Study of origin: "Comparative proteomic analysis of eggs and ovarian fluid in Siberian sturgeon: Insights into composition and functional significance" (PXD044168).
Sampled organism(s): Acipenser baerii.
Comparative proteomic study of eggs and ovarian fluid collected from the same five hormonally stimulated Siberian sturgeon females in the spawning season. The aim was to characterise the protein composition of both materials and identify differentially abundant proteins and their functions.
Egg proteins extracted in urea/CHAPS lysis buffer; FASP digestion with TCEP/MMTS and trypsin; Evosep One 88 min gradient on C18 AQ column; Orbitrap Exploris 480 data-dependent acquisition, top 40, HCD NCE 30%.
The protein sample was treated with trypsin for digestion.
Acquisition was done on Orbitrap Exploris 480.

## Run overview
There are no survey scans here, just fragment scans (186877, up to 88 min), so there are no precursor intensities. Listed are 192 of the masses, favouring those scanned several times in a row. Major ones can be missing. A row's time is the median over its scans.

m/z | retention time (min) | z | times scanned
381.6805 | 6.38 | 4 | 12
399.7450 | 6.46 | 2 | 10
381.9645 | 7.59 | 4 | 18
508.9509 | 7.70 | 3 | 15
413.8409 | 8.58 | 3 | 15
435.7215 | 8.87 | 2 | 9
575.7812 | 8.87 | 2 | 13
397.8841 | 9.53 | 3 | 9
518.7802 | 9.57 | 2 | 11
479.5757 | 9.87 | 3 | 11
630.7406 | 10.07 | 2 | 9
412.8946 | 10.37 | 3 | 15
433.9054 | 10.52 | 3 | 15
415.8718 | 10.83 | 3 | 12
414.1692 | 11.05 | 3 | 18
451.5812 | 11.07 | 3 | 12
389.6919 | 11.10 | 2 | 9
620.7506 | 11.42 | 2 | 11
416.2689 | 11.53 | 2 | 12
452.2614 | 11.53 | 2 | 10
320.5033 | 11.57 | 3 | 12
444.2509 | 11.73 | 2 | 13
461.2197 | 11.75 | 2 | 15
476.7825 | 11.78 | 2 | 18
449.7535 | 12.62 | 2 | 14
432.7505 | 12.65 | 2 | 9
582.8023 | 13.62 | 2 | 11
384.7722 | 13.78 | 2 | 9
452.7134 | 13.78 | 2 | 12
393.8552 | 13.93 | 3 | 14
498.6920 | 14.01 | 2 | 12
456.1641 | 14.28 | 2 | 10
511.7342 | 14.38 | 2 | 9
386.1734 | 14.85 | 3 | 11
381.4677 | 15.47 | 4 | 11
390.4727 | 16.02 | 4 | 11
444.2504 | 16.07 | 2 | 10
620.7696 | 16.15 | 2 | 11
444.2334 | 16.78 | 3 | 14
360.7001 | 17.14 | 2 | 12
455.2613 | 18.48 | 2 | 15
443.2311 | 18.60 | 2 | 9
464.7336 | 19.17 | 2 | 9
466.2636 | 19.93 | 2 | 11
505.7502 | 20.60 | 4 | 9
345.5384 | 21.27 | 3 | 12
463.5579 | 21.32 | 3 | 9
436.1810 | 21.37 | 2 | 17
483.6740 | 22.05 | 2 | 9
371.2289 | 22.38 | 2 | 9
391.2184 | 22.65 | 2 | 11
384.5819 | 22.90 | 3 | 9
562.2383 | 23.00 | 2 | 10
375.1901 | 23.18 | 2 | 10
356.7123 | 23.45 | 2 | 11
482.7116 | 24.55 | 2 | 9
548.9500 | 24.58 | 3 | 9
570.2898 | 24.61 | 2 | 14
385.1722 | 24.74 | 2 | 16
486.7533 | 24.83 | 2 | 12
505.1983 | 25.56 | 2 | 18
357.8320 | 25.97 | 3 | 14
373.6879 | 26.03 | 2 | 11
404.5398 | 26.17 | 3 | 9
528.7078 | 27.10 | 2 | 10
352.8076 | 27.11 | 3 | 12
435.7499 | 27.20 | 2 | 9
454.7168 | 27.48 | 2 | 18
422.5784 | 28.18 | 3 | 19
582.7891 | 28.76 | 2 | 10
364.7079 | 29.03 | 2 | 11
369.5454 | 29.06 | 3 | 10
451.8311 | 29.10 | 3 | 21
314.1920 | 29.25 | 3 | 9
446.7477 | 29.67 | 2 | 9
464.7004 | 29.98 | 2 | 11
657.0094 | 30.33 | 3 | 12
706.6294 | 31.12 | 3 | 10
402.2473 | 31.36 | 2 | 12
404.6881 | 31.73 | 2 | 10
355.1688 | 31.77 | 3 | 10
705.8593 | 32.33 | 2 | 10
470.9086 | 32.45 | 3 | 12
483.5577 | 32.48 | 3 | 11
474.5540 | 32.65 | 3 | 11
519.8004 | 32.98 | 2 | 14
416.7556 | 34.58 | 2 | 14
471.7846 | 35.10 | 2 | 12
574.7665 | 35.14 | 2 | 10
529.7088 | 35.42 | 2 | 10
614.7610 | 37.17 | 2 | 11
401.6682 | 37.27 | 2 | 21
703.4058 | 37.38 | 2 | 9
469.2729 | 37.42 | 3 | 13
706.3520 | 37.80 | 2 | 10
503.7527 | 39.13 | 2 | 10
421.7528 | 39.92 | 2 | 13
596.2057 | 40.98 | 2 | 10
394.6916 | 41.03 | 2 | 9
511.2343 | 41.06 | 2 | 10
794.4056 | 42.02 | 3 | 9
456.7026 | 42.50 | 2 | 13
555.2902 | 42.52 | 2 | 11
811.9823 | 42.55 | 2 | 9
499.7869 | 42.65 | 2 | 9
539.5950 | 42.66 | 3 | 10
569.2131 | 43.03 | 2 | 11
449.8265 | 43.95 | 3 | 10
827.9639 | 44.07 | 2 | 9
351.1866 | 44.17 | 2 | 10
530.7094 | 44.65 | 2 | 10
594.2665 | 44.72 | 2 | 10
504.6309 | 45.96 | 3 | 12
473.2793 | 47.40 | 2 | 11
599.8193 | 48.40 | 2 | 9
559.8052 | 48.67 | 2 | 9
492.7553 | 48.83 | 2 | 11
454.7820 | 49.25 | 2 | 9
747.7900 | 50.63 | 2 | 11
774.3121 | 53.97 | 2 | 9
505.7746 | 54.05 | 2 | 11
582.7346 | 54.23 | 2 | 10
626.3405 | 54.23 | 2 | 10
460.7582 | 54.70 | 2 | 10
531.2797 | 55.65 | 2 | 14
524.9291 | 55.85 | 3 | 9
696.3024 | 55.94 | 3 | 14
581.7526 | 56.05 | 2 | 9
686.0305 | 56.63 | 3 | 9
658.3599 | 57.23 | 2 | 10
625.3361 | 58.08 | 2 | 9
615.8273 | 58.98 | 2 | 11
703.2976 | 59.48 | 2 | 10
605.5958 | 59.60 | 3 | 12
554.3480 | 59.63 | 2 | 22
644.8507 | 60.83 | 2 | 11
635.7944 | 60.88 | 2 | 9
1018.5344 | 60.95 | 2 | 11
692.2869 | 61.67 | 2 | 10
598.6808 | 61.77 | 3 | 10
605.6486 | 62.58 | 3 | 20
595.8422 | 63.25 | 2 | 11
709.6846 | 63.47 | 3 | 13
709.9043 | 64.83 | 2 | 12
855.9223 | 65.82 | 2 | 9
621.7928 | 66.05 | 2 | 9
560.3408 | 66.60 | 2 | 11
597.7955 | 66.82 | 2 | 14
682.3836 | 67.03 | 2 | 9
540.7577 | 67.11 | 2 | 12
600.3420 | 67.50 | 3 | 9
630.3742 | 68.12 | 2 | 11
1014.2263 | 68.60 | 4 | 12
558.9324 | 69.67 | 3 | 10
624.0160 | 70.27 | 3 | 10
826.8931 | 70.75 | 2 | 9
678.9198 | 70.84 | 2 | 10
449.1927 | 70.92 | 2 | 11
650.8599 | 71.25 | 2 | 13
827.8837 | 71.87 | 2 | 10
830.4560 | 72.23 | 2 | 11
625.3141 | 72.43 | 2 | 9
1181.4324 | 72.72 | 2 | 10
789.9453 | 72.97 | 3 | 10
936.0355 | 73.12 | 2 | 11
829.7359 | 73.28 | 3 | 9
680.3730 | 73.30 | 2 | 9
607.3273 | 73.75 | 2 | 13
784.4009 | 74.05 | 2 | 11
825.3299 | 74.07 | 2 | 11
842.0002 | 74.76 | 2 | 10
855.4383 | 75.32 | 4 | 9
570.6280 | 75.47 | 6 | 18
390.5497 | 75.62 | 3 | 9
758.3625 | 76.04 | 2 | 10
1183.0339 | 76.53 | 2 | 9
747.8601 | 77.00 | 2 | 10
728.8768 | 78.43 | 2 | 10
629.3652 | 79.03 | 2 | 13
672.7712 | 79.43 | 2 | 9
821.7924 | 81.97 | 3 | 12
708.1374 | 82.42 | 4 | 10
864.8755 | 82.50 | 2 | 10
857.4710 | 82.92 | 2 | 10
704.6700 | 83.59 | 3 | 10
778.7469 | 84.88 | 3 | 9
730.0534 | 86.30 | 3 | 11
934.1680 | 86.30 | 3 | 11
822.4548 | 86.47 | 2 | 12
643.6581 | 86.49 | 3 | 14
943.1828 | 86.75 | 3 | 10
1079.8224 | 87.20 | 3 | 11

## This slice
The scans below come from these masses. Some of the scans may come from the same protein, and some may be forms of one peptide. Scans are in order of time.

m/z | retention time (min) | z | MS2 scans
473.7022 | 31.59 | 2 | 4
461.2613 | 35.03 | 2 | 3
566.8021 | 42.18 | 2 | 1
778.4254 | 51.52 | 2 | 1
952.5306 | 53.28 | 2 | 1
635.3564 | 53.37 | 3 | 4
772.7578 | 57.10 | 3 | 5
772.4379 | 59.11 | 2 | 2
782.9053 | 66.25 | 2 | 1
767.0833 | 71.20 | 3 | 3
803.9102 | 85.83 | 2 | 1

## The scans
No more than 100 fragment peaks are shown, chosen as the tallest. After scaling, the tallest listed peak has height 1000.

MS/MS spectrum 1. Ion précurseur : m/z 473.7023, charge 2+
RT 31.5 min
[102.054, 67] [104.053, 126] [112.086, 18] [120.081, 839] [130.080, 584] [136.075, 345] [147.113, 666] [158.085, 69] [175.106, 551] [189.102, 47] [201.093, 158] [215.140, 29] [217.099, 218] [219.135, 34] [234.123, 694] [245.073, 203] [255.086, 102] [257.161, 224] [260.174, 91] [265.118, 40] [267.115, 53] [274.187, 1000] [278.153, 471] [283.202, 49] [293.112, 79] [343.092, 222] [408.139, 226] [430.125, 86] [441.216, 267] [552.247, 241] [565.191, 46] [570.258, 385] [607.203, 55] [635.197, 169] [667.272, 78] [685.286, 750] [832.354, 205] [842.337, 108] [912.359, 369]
Marked peaks: 147.113: y_1; 278.153: y_2; 441.216: y_3; 570.258: y_4; 685.286: y_5; 832.354: y_6; 552.247: y_4-H2O; 667.272: y_5-H2O; 234.123: a_2; 265.118: internal-EY-CO; 293.112: internal-EY; 408.139: internal-DEY; 102.054: Imm-E; 104.053: Imm-M; 120.081: Imm-F; 136.075: Imm-Y
Ranked matches:
1) NFDEYMK - secure
From: Fatty acid-binding protein, heart (EOD39_16569, A0A444V5K4, Acipenser ruthenus)

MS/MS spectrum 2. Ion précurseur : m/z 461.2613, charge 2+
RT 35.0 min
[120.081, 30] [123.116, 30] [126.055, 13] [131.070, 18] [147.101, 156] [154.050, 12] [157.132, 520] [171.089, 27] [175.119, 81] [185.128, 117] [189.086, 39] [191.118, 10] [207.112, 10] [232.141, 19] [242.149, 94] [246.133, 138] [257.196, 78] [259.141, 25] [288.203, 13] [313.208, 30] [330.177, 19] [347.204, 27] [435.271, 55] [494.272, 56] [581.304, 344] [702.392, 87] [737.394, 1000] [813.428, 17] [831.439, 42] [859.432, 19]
Marked peaks: 175.119: y_1; 347.204: y_3; 494.272: y_4; 581.304: y_5; 737.394: y_7; 185.128: b_2; 242.149: b_3; 259.141: y_2-NH3; 330.177: y_3-NH3; 157.132: a_2; 120.081: Imm-F
Ranked matches:
1) AIGVSFATR - secure
From: Fatty acid-binding protein, heart (EOD39_16569, A0A444V5K4, Acipenser ruthenus)

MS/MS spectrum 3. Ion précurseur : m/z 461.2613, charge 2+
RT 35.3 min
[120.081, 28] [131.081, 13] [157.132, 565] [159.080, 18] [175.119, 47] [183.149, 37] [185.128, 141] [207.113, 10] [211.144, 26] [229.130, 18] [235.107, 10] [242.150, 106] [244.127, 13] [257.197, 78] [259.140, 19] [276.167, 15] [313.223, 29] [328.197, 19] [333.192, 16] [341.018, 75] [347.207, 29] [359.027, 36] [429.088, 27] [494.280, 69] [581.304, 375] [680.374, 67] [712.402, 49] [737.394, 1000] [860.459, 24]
The same precursor as scan 2 and at about the same time. The peaks in common include scan 2's b_2, b_3, y_1, y_3, y_5 and y_7.
Marked peaks: 175.119: y_1; 276.167: y_2; 347.207: y_3; 581.304: y_5; 680.374: y_6; 737.394: y_7; 185.128: b_2; 242.150: b_3; 259.140: y_2-NH3; 157.132: a_2; 207.113: internal-SF-CO; 235.107: internal-SF; 120.081: Imm-F
Ranked matches:
1) AIGVSFATR - secure
From: Fatty acid-binding protein, heart (EOD39_16569, A0A444V5K4, Acipenser ruthenus)

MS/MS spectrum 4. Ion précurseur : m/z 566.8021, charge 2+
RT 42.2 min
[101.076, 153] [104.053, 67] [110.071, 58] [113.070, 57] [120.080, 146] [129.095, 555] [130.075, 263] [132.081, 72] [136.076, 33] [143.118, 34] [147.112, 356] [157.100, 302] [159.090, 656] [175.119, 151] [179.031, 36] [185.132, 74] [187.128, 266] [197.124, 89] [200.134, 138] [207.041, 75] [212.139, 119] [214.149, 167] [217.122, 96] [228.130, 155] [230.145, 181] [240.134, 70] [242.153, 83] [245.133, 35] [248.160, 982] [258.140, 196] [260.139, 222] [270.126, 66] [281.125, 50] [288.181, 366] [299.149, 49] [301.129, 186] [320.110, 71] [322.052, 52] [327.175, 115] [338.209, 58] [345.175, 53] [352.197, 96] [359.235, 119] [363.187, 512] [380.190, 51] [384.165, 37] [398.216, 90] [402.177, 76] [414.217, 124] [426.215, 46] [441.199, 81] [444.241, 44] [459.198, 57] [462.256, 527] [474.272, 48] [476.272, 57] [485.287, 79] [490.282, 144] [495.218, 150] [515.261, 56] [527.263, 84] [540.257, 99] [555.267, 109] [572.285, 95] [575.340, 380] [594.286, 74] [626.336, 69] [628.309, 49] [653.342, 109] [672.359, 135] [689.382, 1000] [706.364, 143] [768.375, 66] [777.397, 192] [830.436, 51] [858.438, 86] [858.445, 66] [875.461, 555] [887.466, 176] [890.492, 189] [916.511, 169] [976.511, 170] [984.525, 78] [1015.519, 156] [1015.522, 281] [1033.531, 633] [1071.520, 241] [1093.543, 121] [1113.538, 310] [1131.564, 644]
Marked peaks: 147.112: y_1; 248.160: y_2; 363.187: y_3; 462.256: y_4; 575.340: y_5; 689.382: y_6; 875.461: y_7; 976.511: y_8; 1033.531: y_9; 157.100: b_2; 345.175: y_3-H2O; 444.241: y_4-H2O; 672.359: y_6-NH3; 858.438: y_7-NH3; 1015.522: y_9-H2O; 240.134: b_3-H2O; 426.215: b_4-H2O; 540.257: b_5-H2O; 653.342: b_6-H2O; 301.129: internal-WN; 384.165: internal-TWN-H2O; 402.177: internal-TWN; 414.217: internal-WNI; 459.198: internal-GTWN; 515.261: internal-TWNI; 159.090: Imm-W
Ranked matches:
1) VGTWNIVDTK - secure
From: Fatty acid-binding protein, heart (EOD39_16569, A0A444V5K4, Acipenser ruthenus)

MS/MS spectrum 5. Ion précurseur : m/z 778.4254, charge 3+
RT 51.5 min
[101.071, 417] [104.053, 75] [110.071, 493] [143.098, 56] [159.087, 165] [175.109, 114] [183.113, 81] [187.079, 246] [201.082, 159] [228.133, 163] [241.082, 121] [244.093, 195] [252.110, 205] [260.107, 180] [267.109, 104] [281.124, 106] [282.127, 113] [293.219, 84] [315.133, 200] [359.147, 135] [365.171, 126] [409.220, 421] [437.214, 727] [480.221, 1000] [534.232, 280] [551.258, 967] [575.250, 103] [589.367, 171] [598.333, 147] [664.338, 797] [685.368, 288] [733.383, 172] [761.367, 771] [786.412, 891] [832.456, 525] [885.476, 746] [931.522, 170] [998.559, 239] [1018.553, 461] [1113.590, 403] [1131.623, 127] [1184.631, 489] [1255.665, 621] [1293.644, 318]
Marked peaks: 589.367: y_5; 832.456: y_8; 931.522: y_9; 1018.553: y_10; 1131.623: y_11; 228.133: b_2; 786.412: b_15++; 101.071: a_1; 244.093: internal-AGD; 104.053: Imm-M
Ranked matches:
1) QVANM[+15.9949]TKPTTIISVAGDTVTLR at M+1 - probable
From: Fatty acid-binding protein, heart (EOD39_16569, A0A444V5K4, Acipenser ruthenus)

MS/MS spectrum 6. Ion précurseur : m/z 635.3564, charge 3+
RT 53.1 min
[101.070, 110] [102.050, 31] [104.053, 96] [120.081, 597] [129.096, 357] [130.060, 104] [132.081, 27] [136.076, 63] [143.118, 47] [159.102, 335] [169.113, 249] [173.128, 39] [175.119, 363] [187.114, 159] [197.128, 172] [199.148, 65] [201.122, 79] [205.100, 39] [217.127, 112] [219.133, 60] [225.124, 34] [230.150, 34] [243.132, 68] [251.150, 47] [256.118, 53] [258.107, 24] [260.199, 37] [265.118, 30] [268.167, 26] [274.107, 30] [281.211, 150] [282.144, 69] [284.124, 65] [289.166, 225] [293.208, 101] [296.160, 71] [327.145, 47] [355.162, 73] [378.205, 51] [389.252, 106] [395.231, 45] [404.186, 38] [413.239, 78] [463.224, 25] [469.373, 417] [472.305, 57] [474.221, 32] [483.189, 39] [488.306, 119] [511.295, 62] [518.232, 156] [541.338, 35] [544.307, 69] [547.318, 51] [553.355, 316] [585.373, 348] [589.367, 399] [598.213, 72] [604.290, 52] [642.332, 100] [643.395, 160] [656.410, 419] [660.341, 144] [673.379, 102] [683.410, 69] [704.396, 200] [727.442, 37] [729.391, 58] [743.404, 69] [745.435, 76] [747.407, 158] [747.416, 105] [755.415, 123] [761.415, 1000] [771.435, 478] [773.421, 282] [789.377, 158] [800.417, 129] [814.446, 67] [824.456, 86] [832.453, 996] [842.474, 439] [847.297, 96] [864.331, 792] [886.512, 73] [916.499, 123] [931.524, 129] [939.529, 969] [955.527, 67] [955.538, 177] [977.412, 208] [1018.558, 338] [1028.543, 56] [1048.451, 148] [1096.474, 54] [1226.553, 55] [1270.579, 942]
Marked peaks: 175.119: y_1; 389.252: y_3; 589.367: y_5; 704.396: y_6; 761.415: y_7; 832.453: y_8; 931.524: y_9; 1018.558: y_10; 660.341: b_6; 773.421: b_7; 886.512: b_8; 743.404: y_7-H2O; 814.446: y_8-H2O; 642.332: b_6-H2O; 755.415: b_7-H2O; 378.205: b_7-H2O++; 955.527: b_9-H2O; 800.417: b_16-NH3++; 205.100: a_2; 413.239: internal-PTTI; 104.053: Imm-M
Ranked matches:
1) MTKPTTIISVAGDTVTLR - secure
From: Fatty acid-binding protein, heart (EOD39_16569, A0A444V5K4, Acipenser ruthenus)

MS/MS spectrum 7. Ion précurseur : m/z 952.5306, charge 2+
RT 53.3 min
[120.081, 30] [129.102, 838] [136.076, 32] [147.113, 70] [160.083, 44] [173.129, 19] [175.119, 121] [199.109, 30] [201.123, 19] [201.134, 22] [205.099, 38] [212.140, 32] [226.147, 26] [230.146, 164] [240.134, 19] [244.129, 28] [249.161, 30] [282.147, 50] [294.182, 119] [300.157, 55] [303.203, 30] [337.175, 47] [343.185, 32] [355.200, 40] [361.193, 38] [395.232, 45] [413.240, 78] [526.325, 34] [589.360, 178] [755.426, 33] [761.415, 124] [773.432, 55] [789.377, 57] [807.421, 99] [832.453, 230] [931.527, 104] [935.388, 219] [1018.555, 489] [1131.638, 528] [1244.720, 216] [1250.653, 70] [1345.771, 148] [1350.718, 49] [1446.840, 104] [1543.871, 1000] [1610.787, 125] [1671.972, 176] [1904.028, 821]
The same neutral mass as scan 6, in a different charge state and at about the same time. Shared peaks include scan 6's b_7, y_1, y_5, y_7, y_8, y_9 and y_10.
Marked peaks: 175.119: y_1; 589.360: y_5; 761.415: y_7; 832.453: y_8; 931.527: y_9; 1018.555: y_10; 1131.638: y_11; 1244.720: y_12; 1345.771: y_13; 1543.871: y_15; 1671.972: y_16; 361.193: b_3; 773.432: b_7; 343.185: b_3-H2O; 205.099: a_2; 173.129: internal-IS-CO; 199.109: internal-PT; 201.123: internal-IS; 282.147: internal-PTT-H2O; 300.157: internal-PTT; 413.240: internal-PTTI; 526.325: internal-PTTII
Ranked matches:
1) MTKPTTIISVAGDTVTLR - secure
From: Fatty acid-binding protein, heart (EOD39_16569, A0A444V5K4, Acipenser ruthenus)

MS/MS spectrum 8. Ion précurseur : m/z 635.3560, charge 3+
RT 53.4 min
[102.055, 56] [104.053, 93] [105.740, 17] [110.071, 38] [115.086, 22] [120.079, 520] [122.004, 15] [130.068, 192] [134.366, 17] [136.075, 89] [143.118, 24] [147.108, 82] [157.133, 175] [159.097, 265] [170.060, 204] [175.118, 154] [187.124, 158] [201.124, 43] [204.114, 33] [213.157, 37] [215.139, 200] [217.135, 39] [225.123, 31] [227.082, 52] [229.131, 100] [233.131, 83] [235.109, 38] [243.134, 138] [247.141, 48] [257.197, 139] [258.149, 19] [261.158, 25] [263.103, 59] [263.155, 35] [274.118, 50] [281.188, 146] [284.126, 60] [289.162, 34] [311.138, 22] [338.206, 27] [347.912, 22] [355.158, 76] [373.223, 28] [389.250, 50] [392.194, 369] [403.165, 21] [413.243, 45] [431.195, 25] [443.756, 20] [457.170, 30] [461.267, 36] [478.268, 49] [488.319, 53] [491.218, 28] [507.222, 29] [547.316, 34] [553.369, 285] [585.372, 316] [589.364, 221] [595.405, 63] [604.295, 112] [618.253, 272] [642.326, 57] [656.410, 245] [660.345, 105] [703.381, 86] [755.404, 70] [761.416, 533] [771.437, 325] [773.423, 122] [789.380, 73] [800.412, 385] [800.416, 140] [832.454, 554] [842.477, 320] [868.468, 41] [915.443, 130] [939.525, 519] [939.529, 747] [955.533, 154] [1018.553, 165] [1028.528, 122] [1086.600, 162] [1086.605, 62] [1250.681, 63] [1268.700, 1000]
The same neutral mass as scan 7, in a different charge state and at about the same time. Recurring here: that scan's b_7, y_1, y_5, y_7, y_8 and y_10.
Marked peaks: 175.118: y_1; 389.250: y_3; 488.319: y_4; 589.364: y_5; 761.416: y_7; 832.454: y_8; 1018.553: y_10; 660.345: b_6; 773.423: b_7; 443.756: b_8++; 642.326: b_6-H2O; 755.404: b_7-H2O; 955.533: b_9-H2O; 478.268: b_9-H2O++; 800.416: b_16-NH3++; 104.053: Imm-M
Ranked matches:
1) MTKPTTIISVAGDTVTLR - secure
From: Fatty acid-binding protein, heart (EOD39_16569, A0A444V5K4, Acipenser ruthenus)

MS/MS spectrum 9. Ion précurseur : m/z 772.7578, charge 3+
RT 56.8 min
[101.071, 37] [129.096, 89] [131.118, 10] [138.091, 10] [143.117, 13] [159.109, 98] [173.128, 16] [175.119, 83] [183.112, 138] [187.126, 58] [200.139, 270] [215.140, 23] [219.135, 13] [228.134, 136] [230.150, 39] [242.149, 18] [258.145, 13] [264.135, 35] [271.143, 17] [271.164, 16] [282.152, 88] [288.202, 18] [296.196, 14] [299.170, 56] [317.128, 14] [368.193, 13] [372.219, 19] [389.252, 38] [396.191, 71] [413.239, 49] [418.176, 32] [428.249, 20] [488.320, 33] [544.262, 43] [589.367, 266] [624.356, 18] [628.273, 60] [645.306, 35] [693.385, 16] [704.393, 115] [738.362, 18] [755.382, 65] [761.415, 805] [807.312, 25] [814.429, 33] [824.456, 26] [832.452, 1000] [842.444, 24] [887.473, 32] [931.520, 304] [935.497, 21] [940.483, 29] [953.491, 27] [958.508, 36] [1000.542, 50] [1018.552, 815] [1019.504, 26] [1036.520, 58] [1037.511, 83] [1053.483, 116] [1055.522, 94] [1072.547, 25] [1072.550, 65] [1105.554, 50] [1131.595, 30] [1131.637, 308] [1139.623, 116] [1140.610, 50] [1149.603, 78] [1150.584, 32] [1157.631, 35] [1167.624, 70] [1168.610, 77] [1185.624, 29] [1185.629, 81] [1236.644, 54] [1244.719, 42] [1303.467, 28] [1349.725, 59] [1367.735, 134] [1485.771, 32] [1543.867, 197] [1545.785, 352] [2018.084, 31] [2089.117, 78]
Against scan 6, the neutral mass is about 412.20 Da heavier. The peaks in common include scan 6's y_1, y_3, y_5, y_6, y_7, y_8, y_9 and y_10. Shifted by that mass: scan 6's b_6 to 1072.547 (b_10 here), b_7 to 1185.629 (b_11 here).
Marked peaks: 175.119: y_1; 288.202: y_2; 389.252: y_3; 488.320: y_4; 589.367: y_5; 704.393: y_6; 761.415: y_7; 832.452: y_8; 931.520: y_9; 1018.552: y_10; 1131.637: y_11; 1244.719: y_12; 1543.867: y_15; 2018.084: y_19; 2089.117: y_20; 228.134: b_2; 299.170: b_3; 645.306: b_6; 1072.547: b_10; 1185.629: b_11; 1000.542: y_10-H2O; 396.191: b_4-NH3; 628.273: b_6-NH3; 755.382: b_7-H2O; 953.491: b_9-H2O; 1055.522: b_10-NH3; 1167.624: b_11-H2O; 1168.610: b_11-NH3; 1367.735: b_13-H2O; 101.071: a_1; 200.139: a_2; 1157.631: a_11; 215.140: internal-TI; 230.150: internal-TK; 258.145: internal-SVA; 317.128: internal-ANM; 413.239: internal-PTTI; 418.176: internal-ANMT; 428.249: internal-TKPT
Ranked matches:
1) QVANMTKPTTIISVAGDTVTLR - secure
From: Fatty acid-binding protein, heart (EOD39_16569, A0A444V5K4, Acipenser ruthenus)

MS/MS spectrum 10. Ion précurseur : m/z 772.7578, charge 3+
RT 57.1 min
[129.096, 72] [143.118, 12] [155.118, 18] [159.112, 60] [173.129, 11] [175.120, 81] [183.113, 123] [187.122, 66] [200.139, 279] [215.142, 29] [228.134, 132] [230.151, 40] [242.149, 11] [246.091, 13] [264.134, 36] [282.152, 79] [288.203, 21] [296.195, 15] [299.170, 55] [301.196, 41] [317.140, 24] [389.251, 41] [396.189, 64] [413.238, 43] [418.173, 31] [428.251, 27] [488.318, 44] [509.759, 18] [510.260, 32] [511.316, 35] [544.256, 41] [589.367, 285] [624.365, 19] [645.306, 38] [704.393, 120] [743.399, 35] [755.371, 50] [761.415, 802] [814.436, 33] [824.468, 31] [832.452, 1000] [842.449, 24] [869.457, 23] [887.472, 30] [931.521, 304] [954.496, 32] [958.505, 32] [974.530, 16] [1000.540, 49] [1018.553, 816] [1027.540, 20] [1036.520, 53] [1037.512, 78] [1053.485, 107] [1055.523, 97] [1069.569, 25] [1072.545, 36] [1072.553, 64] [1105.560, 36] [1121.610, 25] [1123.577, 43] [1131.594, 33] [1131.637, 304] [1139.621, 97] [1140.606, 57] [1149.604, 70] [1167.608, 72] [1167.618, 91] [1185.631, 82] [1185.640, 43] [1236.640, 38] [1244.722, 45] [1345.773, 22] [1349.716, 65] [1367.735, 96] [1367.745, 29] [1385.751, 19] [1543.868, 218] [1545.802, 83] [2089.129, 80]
Same precursor as scan 9 and at about the same time. The peaks in common include that scan's y_7, y_8, y_9, y_10, y_11, y_12, y_15 and y_20.
Marked peaks: 175.120: y_1; 288.203: y_2; 389.251: y_3; 488.318: y_4; 589.367: y_5; 704.393: y_6; 761.415: y_7; 832.452: y_8; 931.521: y_9; 1018.553: y_10; 1131.637: y_11; 1244.722: y_12; 1345.773: y_13; 1543.868: y_15; 2089.129: y_20; 228.134: b_2; 299.170: b_3; 544.256: b_5; 645.306: b_6; 1072.545: b_10; 1185.631: b_11; 1385.751: b_13; 743.399: y_7-H2O; 814.436: y_8-H2O; 1000.540: y_10-H2O; 396.189: b_4-NH3; 1055.523: b_10-NH3; 1167.618: b_11-H2O; 1367.735: b_13-H2O; 200.139: a_2; 230.151: internal-TK; 246.091: internal-NM; 413.238: internal-PTTI; 418.173: internal-ANMT; 428.251: internal-TKPT
Ranked matches:
1) QVANMTKPTTIISVAGDTVTLR - secure
From: Fatty acid-binding protein, heart (EOD39_16569, A0A444V5K4, Acipenser ruthenus)

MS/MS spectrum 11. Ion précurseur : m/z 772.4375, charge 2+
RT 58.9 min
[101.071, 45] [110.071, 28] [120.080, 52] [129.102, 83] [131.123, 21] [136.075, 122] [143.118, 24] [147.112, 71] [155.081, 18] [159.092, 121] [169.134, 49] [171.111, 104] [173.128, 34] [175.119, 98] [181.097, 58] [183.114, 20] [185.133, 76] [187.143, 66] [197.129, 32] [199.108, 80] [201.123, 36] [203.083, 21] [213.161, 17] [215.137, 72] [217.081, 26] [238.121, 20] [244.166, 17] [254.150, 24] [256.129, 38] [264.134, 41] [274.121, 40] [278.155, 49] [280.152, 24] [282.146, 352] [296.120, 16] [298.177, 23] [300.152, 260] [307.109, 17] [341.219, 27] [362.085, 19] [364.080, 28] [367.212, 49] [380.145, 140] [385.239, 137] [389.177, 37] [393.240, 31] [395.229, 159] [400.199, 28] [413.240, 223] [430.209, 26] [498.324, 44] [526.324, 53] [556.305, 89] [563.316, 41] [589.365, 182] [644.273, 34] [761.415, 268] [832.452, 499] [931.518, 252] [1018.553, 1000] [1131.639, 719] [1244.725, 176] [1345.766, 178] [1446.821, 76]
Against scan 8, this peptide measures about 360.19 Da lighter. Recurring here: that scan's y_1, y_5, y_7, y_8 and y_10. Moved by the same mass: scan 8's b_6 to 300.152 (b_3 here), b_7 to 413.240 (b_4 here).
Marked peaks: 175.119: y_1; 589.365: y_5; 761.415: y_7; 832.452: y_8; 931.518: y_9; 1018.553: y_10; 1131.639: y_11; 1244.725: y_12; 1345.766: y_13; 1446.821: y_14; 199.108: b_2; 300.152: b_3; 413.240: b_4; 526.324: b_5; 181.097: b_2-H2O; 282.146: b_3-H2O; 395.229: b_4-H2O; 171.111: a_2; 173.128: internal-IS-CO; 183.114: internal-IS-H2O; 187.143: internal-TI-CO; 197.129: internal-TI-H2O; 201.123: internal-IS; 215.137: internal-TI; 217.081: internal-DT
Ranked matches:
1) PTTIISVAGDTVTLR - secure
From: Fatty acid-binding protein, heart (EOD39_16569, A0A444V5K4, Acipenser ruthenus)

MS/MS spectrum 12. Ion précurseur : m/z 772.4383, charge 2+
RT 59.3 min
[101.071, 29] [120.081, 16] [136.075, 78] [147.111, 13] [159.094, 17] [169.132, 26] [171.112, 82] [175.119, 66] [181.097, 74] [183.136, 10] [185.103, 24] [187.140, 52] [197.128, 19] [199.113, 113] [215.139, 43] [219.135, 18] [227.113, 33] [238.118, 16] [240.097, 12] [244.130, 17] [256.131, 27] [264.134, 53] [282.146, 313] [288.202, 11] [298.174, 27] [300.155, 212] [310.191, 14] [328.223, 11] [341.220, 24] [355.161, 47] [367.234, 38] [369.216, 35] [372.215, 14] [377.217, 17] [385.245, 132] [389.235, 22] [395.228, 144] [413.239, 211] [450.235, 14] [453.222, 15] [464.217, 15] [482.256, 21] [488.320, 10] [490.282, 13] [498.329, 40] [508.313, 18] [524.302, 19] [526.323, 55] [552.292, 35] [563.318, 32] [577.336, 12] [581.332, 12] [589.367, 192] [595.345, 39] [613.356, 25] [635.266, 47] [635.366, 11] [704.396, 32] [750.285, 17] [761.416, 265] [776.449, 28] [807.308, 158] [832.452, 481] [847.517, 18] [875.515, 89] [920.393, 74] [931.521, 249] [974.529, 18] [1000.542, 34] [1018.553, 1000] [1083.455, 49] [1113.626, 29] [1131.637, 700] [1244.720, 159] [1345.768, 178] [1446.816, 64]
The same precursor as scan 11 and at about the same time. Shared peaks include scan 11's y_7, y_8, y_9, y_10, y_11, y_12, y_13 and y_14.
Marked peaks: 175.119: y_1; 288.202: y_2; 488.320: y_4; 589.367: y_5; 704.396: y_6; 761.416: y_7; 832.452: y_8; 931.521: y_9; 1018.553: y_10; 1131.637: y_11; 1244.720: y_12; 1345.768: y_13; 1446.816: y_14; 300.155: b_3; 413.239: b_4; 526.323: b_5; 613.356: b_6; 1000.542: y_10-H2O; 1113.626: y_11-H2O; 181.097: b_2-H2O; 282.146: b_3-H2O; 395.228: b_4-H2O; 508.313: b_5-H2O; 595.345: b_6-H2O; 171.112: a_2; 385.245: a_4; 498.329: a_5; 197.128: internal-TI-H2O; 215.139: internal-TI; 328.223: internal-TII
Ranked matches:
1) PTTIISVAGDTVTLR - secure
From: Fatty acid-binding protein, heart (EOD39_16569, A0A444V5K4, Acipenser ruthenus)

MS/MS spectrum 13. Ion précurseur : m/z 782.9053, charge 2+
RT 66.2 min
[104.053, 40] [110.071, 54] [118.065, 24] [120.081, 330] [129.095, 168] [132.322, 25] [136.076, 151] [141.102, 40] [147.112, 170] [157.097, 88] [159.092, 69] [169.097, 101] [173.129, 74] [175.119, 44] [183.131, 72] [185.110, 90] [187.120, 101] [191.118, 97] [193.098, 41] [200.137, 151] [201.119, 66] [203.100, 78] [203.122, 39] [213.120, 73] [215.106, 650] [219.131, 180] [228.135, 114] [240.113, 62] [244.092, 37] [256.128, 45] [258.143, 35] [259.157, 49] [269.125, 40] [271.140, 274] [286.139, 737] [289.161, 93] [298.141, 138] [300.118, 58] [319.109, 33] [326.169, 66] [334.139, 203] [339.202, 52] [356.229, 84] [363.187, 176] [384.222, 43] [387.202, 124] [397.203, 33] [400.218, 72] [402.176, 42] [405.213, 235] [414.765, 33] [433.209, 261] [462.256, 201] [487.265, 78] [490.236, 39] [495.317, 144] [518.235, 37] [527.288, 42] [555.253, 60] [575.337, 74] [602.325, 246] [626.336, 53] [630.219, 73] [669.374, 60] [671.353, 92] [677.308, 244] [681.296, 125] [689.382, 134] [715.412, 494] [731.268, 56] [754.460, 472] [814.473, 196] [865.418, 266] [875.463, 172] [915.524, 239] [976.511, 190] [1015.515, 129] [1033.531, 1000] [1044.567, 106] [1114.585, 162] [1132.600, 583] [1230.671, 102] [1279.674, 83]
Against scan 4, the neutral mass is about 432.21 Da heavier. Shared peaks include scan 4's y_1, y_3, y_4, y_5, y_6, y_7, y_8 and y_9.
Marked peaks: 147.112: y_1; 363.187: y_3; 462.256: y_4; 575.337: y_5; 689.382: y_6; 875.463: y_7; 976.511: y_8; 1033.531: y_9; 1132.600: y_10; 1279.674: y_11; 215.106: b_2; 286.139: b_3; 433.209: b_4; 1015.515: y_9-H2O; 1114.585: y_10-H2O; 258.143: a_3; 405.213: a_4; 157.097: internal-VG; 200.137: internal-NI-CO; 228.135: internal-NI; 334.139: internal-DAF; 402.176: internal-TWN; 120.081: Imm-F; 159.092: Imm-W
Ranked matches:
1) VDAFVGTWNIVDTK - secure
From: Fatty acid-binding protein, heart (EOD39_16569, A0A444V5K4, Acipenser ruthenus)

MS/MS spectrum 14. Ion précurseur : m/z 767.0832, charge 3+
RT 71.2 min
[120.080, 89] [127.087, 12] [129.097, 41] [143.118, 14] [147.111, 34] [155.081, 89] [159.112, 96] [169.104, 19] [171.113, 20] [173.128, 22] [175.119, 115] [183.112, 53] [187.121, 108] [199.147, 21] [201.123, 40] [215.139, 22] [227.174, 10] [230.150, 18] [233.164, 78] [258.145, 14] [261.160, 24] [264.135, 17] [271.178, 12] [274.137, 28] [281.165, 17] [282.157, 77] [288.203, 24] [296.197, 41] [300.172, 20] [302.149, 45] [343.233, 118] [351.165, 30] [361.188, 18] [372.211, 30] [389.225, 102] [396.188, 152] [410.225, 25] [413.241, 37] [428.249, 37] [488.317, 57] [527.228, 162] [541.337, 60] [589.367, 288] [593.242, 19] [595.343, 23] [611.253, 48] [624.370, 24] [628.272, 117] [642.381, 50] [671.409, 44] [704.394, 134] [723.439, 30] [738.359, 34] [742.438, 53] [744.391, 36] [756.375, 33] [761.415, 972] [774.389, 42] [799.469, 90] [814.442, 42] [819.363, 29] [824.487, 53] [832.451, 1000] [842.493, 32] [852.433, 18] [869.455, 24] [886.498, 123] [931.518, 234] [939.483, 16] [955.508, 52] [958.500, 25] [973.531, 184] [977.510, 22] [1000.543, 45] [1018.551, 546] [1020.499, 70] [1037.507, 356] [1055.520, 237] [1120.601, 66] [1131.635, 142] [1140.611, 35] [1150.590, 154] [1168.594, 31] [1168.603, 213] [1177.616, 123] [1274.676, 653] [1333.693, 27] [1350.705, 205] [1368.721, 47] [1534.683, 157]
Relative to scan 9, this peptide measures about 17.02 Da lighter. Shared peaks include that scan's y_4, y_5, y_6, y_7, y_8, y_9, y_10 and y_11. Moved by the same mass: scan 9's b_6 to 628.272, b_10 to 1055.520, b_11 to 1168.603.
Marked peaks: 175.119: y_1; 288.203: y_2; 488.317: y_4; 589.367: y_5; 704.394: y_6; 761.415: y_7; 832.451: y_8; 931.518: y_9; 1018.551: y_10; 1131.635: y_11; 396.188: b_4; 527.228: b_5; 628.272: b_6; 756.375: b_7; 1055.520: b_10; 1168.603: b_11; 1368.721: b_13; 271.178: y_2-NH3; 744.391: y_7-NH3; 814.442: y_8-H2O; 1000.543: y_10-H2O; 264.135: b_3-H2O; 611.253: b_6-NH3; 738.359: b_7-H2O; 1037.507: b_10-H2O; 1150.590: b_11-H2O; 1350.705: b_13-H2O; 183.112: a_2; 1140.611: a_11; 143.118: internal-VA-CO; 171.113: internal-VA; 173.128: internal-IS-CO; 201.123: internal-IS; 215.139: internal-TI; 227.174: internal-II; 230.150: internal-TK; 258.145: internal-SVA; 361.188: internal-MTK; 413.241: internal-PTTI; 428.249: internal-TKPT
Ranked matches:
1) [-17.0265]-QVANMTKPTTIISVAGDTVTLR - secure
From: Fatty acid-binding protein, heart (EOD39_16569, A0A444V5K4, Acipenser ruthenus)
Another precursor seems to contribute: FLPGFSSGASQLPVK/2 at m/z 767.92, with 147.111: y_1; 261.160: b_2; 343.233: y_3; 671.409: y_6; 799.469: y_8; 886.498: y_9; 973.531: y_10; 1120.601: y_11; 1177.616: y_12; 1274.676: y_13

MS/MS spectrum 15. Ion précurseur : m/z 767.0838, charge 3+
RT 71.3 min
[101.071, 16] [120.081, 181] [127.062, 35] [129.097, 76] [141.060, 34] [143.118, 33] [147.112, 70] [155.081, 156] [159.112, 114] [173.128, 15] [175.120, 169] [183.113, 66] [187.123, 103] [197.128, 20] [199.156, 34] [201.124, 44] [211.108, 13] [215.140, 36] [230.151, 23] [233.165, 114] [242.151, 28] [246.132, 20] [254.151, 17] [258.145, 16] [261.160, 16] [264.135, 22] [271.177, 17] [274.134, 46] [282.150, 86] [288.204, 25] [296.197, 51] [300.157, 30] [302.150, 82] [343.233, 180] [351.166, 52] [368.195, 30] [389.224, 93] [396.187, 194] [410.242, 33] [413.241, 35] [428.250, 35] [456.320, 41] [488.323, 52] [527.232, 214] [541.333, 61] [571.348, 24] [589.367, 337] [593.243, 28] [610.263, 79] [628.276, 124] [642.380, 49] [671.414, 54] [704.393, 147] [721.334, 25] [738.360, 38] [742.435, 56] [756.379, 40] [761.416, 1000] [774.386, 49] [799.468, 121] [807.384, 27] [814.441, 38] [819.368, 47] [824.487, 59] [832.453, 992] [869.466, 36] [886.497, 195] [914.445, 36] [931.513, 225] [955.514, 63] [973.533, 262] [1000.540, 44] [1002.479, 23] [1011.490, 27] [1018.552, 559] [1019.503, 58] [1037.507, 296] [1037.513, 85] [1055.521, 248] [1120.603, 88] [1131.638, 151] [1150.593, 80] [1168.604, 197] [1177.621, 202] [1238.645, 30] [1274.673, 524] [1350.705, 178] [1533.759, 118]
Same precursor as scan 14 and at about the same time. Shared peaks include that scan's y_4, y_5, y_6, y_7, y_8, y_9, y_10 and y_11.
Marked peaks: 175.120: y_1; 288.204: y_2; 488.323: y_4; 589.367: y_5; 704.393: y_6; 761.416: y_7; 832.453: y_8; 931.513: y_9; 1018.552: y_10; 1131.638: y_11; 211.108: b_2; 396.187: b_4; 527.232: b_5; 628.276: b_6; 756.379: b_7; 1055.521: b_10; 1168.604: b_11; 271.177: y_2-NH3; 814.441: y_8-H2O; 1000.540: y_10-H2O; 264.135: b_3-H2O; 610.263: b_6-H2O; 738.360: b_7-H2O; 1037.507: b_10-H2O; 1150.593: b_11-H2O; 1350.705: b_13-H2O; 183.113: a_2; 254.151: a_3; 368.195: a_4; 173.128: internal-IS-CO; 197.128: internal-TI-H2O; 201.124: internal-IS; 215.140: internal-TI; 230.151: internal-TK; 258.145: internal-SVA; 300.157: internal-PTT; 413.241: internal-PTTI; 428.250: internal-TKPT; 101.071: Imm-Q
Ranked matches:
1) [-17.0265]-QVANMTKPTTIISVAGDTVTLR - secure
From: Fatty acid-binding protein, heart (EOD39_16569, A0A444V5K4, Acipenser ruthenus)
Another precursor seems to contribute: FLPGFSSGASQLPVK/2 at m/z 767.92, with 147.112: y_1; 261.160: b_2; 343.233: y_3; 456.320: y_4; 671.414: y_6; 799.468: y_8; 886.497: y_9; 973.533: y_10; 1120.603: y_11; 1177.621: y_12; 1274.673: y_13

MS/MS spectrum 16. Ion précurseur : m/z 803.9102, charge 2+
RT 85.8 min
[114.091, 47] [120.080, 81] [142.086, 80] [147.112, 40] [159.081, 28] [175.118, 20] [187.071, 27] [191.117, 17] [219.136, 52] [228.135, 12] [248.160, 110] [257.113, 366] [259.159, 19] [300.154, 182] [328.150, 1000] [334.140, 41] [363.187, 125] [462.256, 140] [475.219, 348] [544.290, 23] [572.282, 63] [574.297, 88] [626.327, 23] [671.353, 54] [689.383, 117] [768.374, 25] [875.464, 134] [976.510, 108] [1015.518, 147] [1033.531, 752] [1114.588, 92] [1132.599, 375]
Against scan 13, the neutral mass is about 42.01 Da heavier. Recurring here: that scan's y_1, y_3, y_4, y_6, y_7, y_8, y_9 and y_10. Shifted by that mass: scan 13's b_2 to 257.113, b_3 to 328.150, b_4 to 475.219.
Marked peaks: 147.112: y_1; 248.160: y_2; 363.187: y_3; 462.256: y_4; 689.383: y_6; 875.464: y_7; 976.510: y_8; 1033.531: y_9; 1132.599: y_10; 142.086: b_1; 257.113: b_2; 328.150: b_3; 475.219: b_4; 1015.518: y_9-H2O; 1114.588: y_10-H2O; 114.091: a_1; 300.154: a_3; 187.071: internal-DA; 228.135: internal-NI; 334.140: internal-DAF; 120.080: Imm-F
Ranked matches:
1) [+42.0106]-VDAFVGTWNIVDTK - secure
From: Fatty acid-binding protein, heart (EOD39_16569, A0A444V5K4, Acipenser ruthenus)

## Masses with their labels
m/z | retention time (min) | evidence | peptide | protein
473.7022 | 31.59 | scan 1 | NFDEYMK | Fatty acid-binding protein, heart (A0A444V5K4)
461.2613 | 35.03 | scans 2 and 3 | AIGVSFATR | Fatty acid-binding protein, heart (A0A444V5K4)
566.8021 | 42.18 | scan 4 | VGTWNIVDTK | Fatty acid-binding protein, heart (A0A444V5K4)
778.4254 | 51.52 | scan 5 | QVANM[+15.9949]TKPTTIISVAGDTVTLR at M+1 | Fatty acid-binding protein, heart (A0A444V5K4)
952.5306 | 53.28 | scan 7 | MTKPTTIISVAGDTVTLR | Fatty acid-binding protein, heart (A0A444V5K4)
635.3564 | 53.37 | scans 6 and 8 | MTKPTTIISVAGDTVTLR | Fatty acid-binding protein, heart (A0A444V5K4)
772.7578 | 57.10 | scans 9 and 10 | QVANMTKPTTIISVAGDTVTLR | Fatty acid-binding protein, heart (A0A444V5K4)
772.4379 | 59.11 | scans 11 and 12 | PTTIISVAGDTVTLR | Fatty acid-binding protein, heart (A0A444V5K4)
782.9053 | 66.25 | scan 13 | VDAFVGTWNIVDTK | Fatty acid-binding protein, heart (A0A444V5K4)
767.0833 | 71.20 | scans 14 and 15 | [-17.0265]-QVANMTKPTTIISVAGDTVTLR | Fatty acid-binding protein, heart (A0A444V5K4)
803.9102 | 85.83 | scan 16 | [+42.0106]-VDAFVGTWNIVDTK | Fatty acid-binding protein, heart (A0A444V5K4)

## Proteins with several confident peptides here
- Scans 1, 2, 3, 4, 5, 6, 7, 8, 9, 10, 11, 12, 13, 14, 15 and 16: 7 peptides of Fatty acid-binding protein, heart (EOD39_16569, A0A444V5K4, Acipenser ruthenus). These scans cover residues 2-53 of its 133 residues.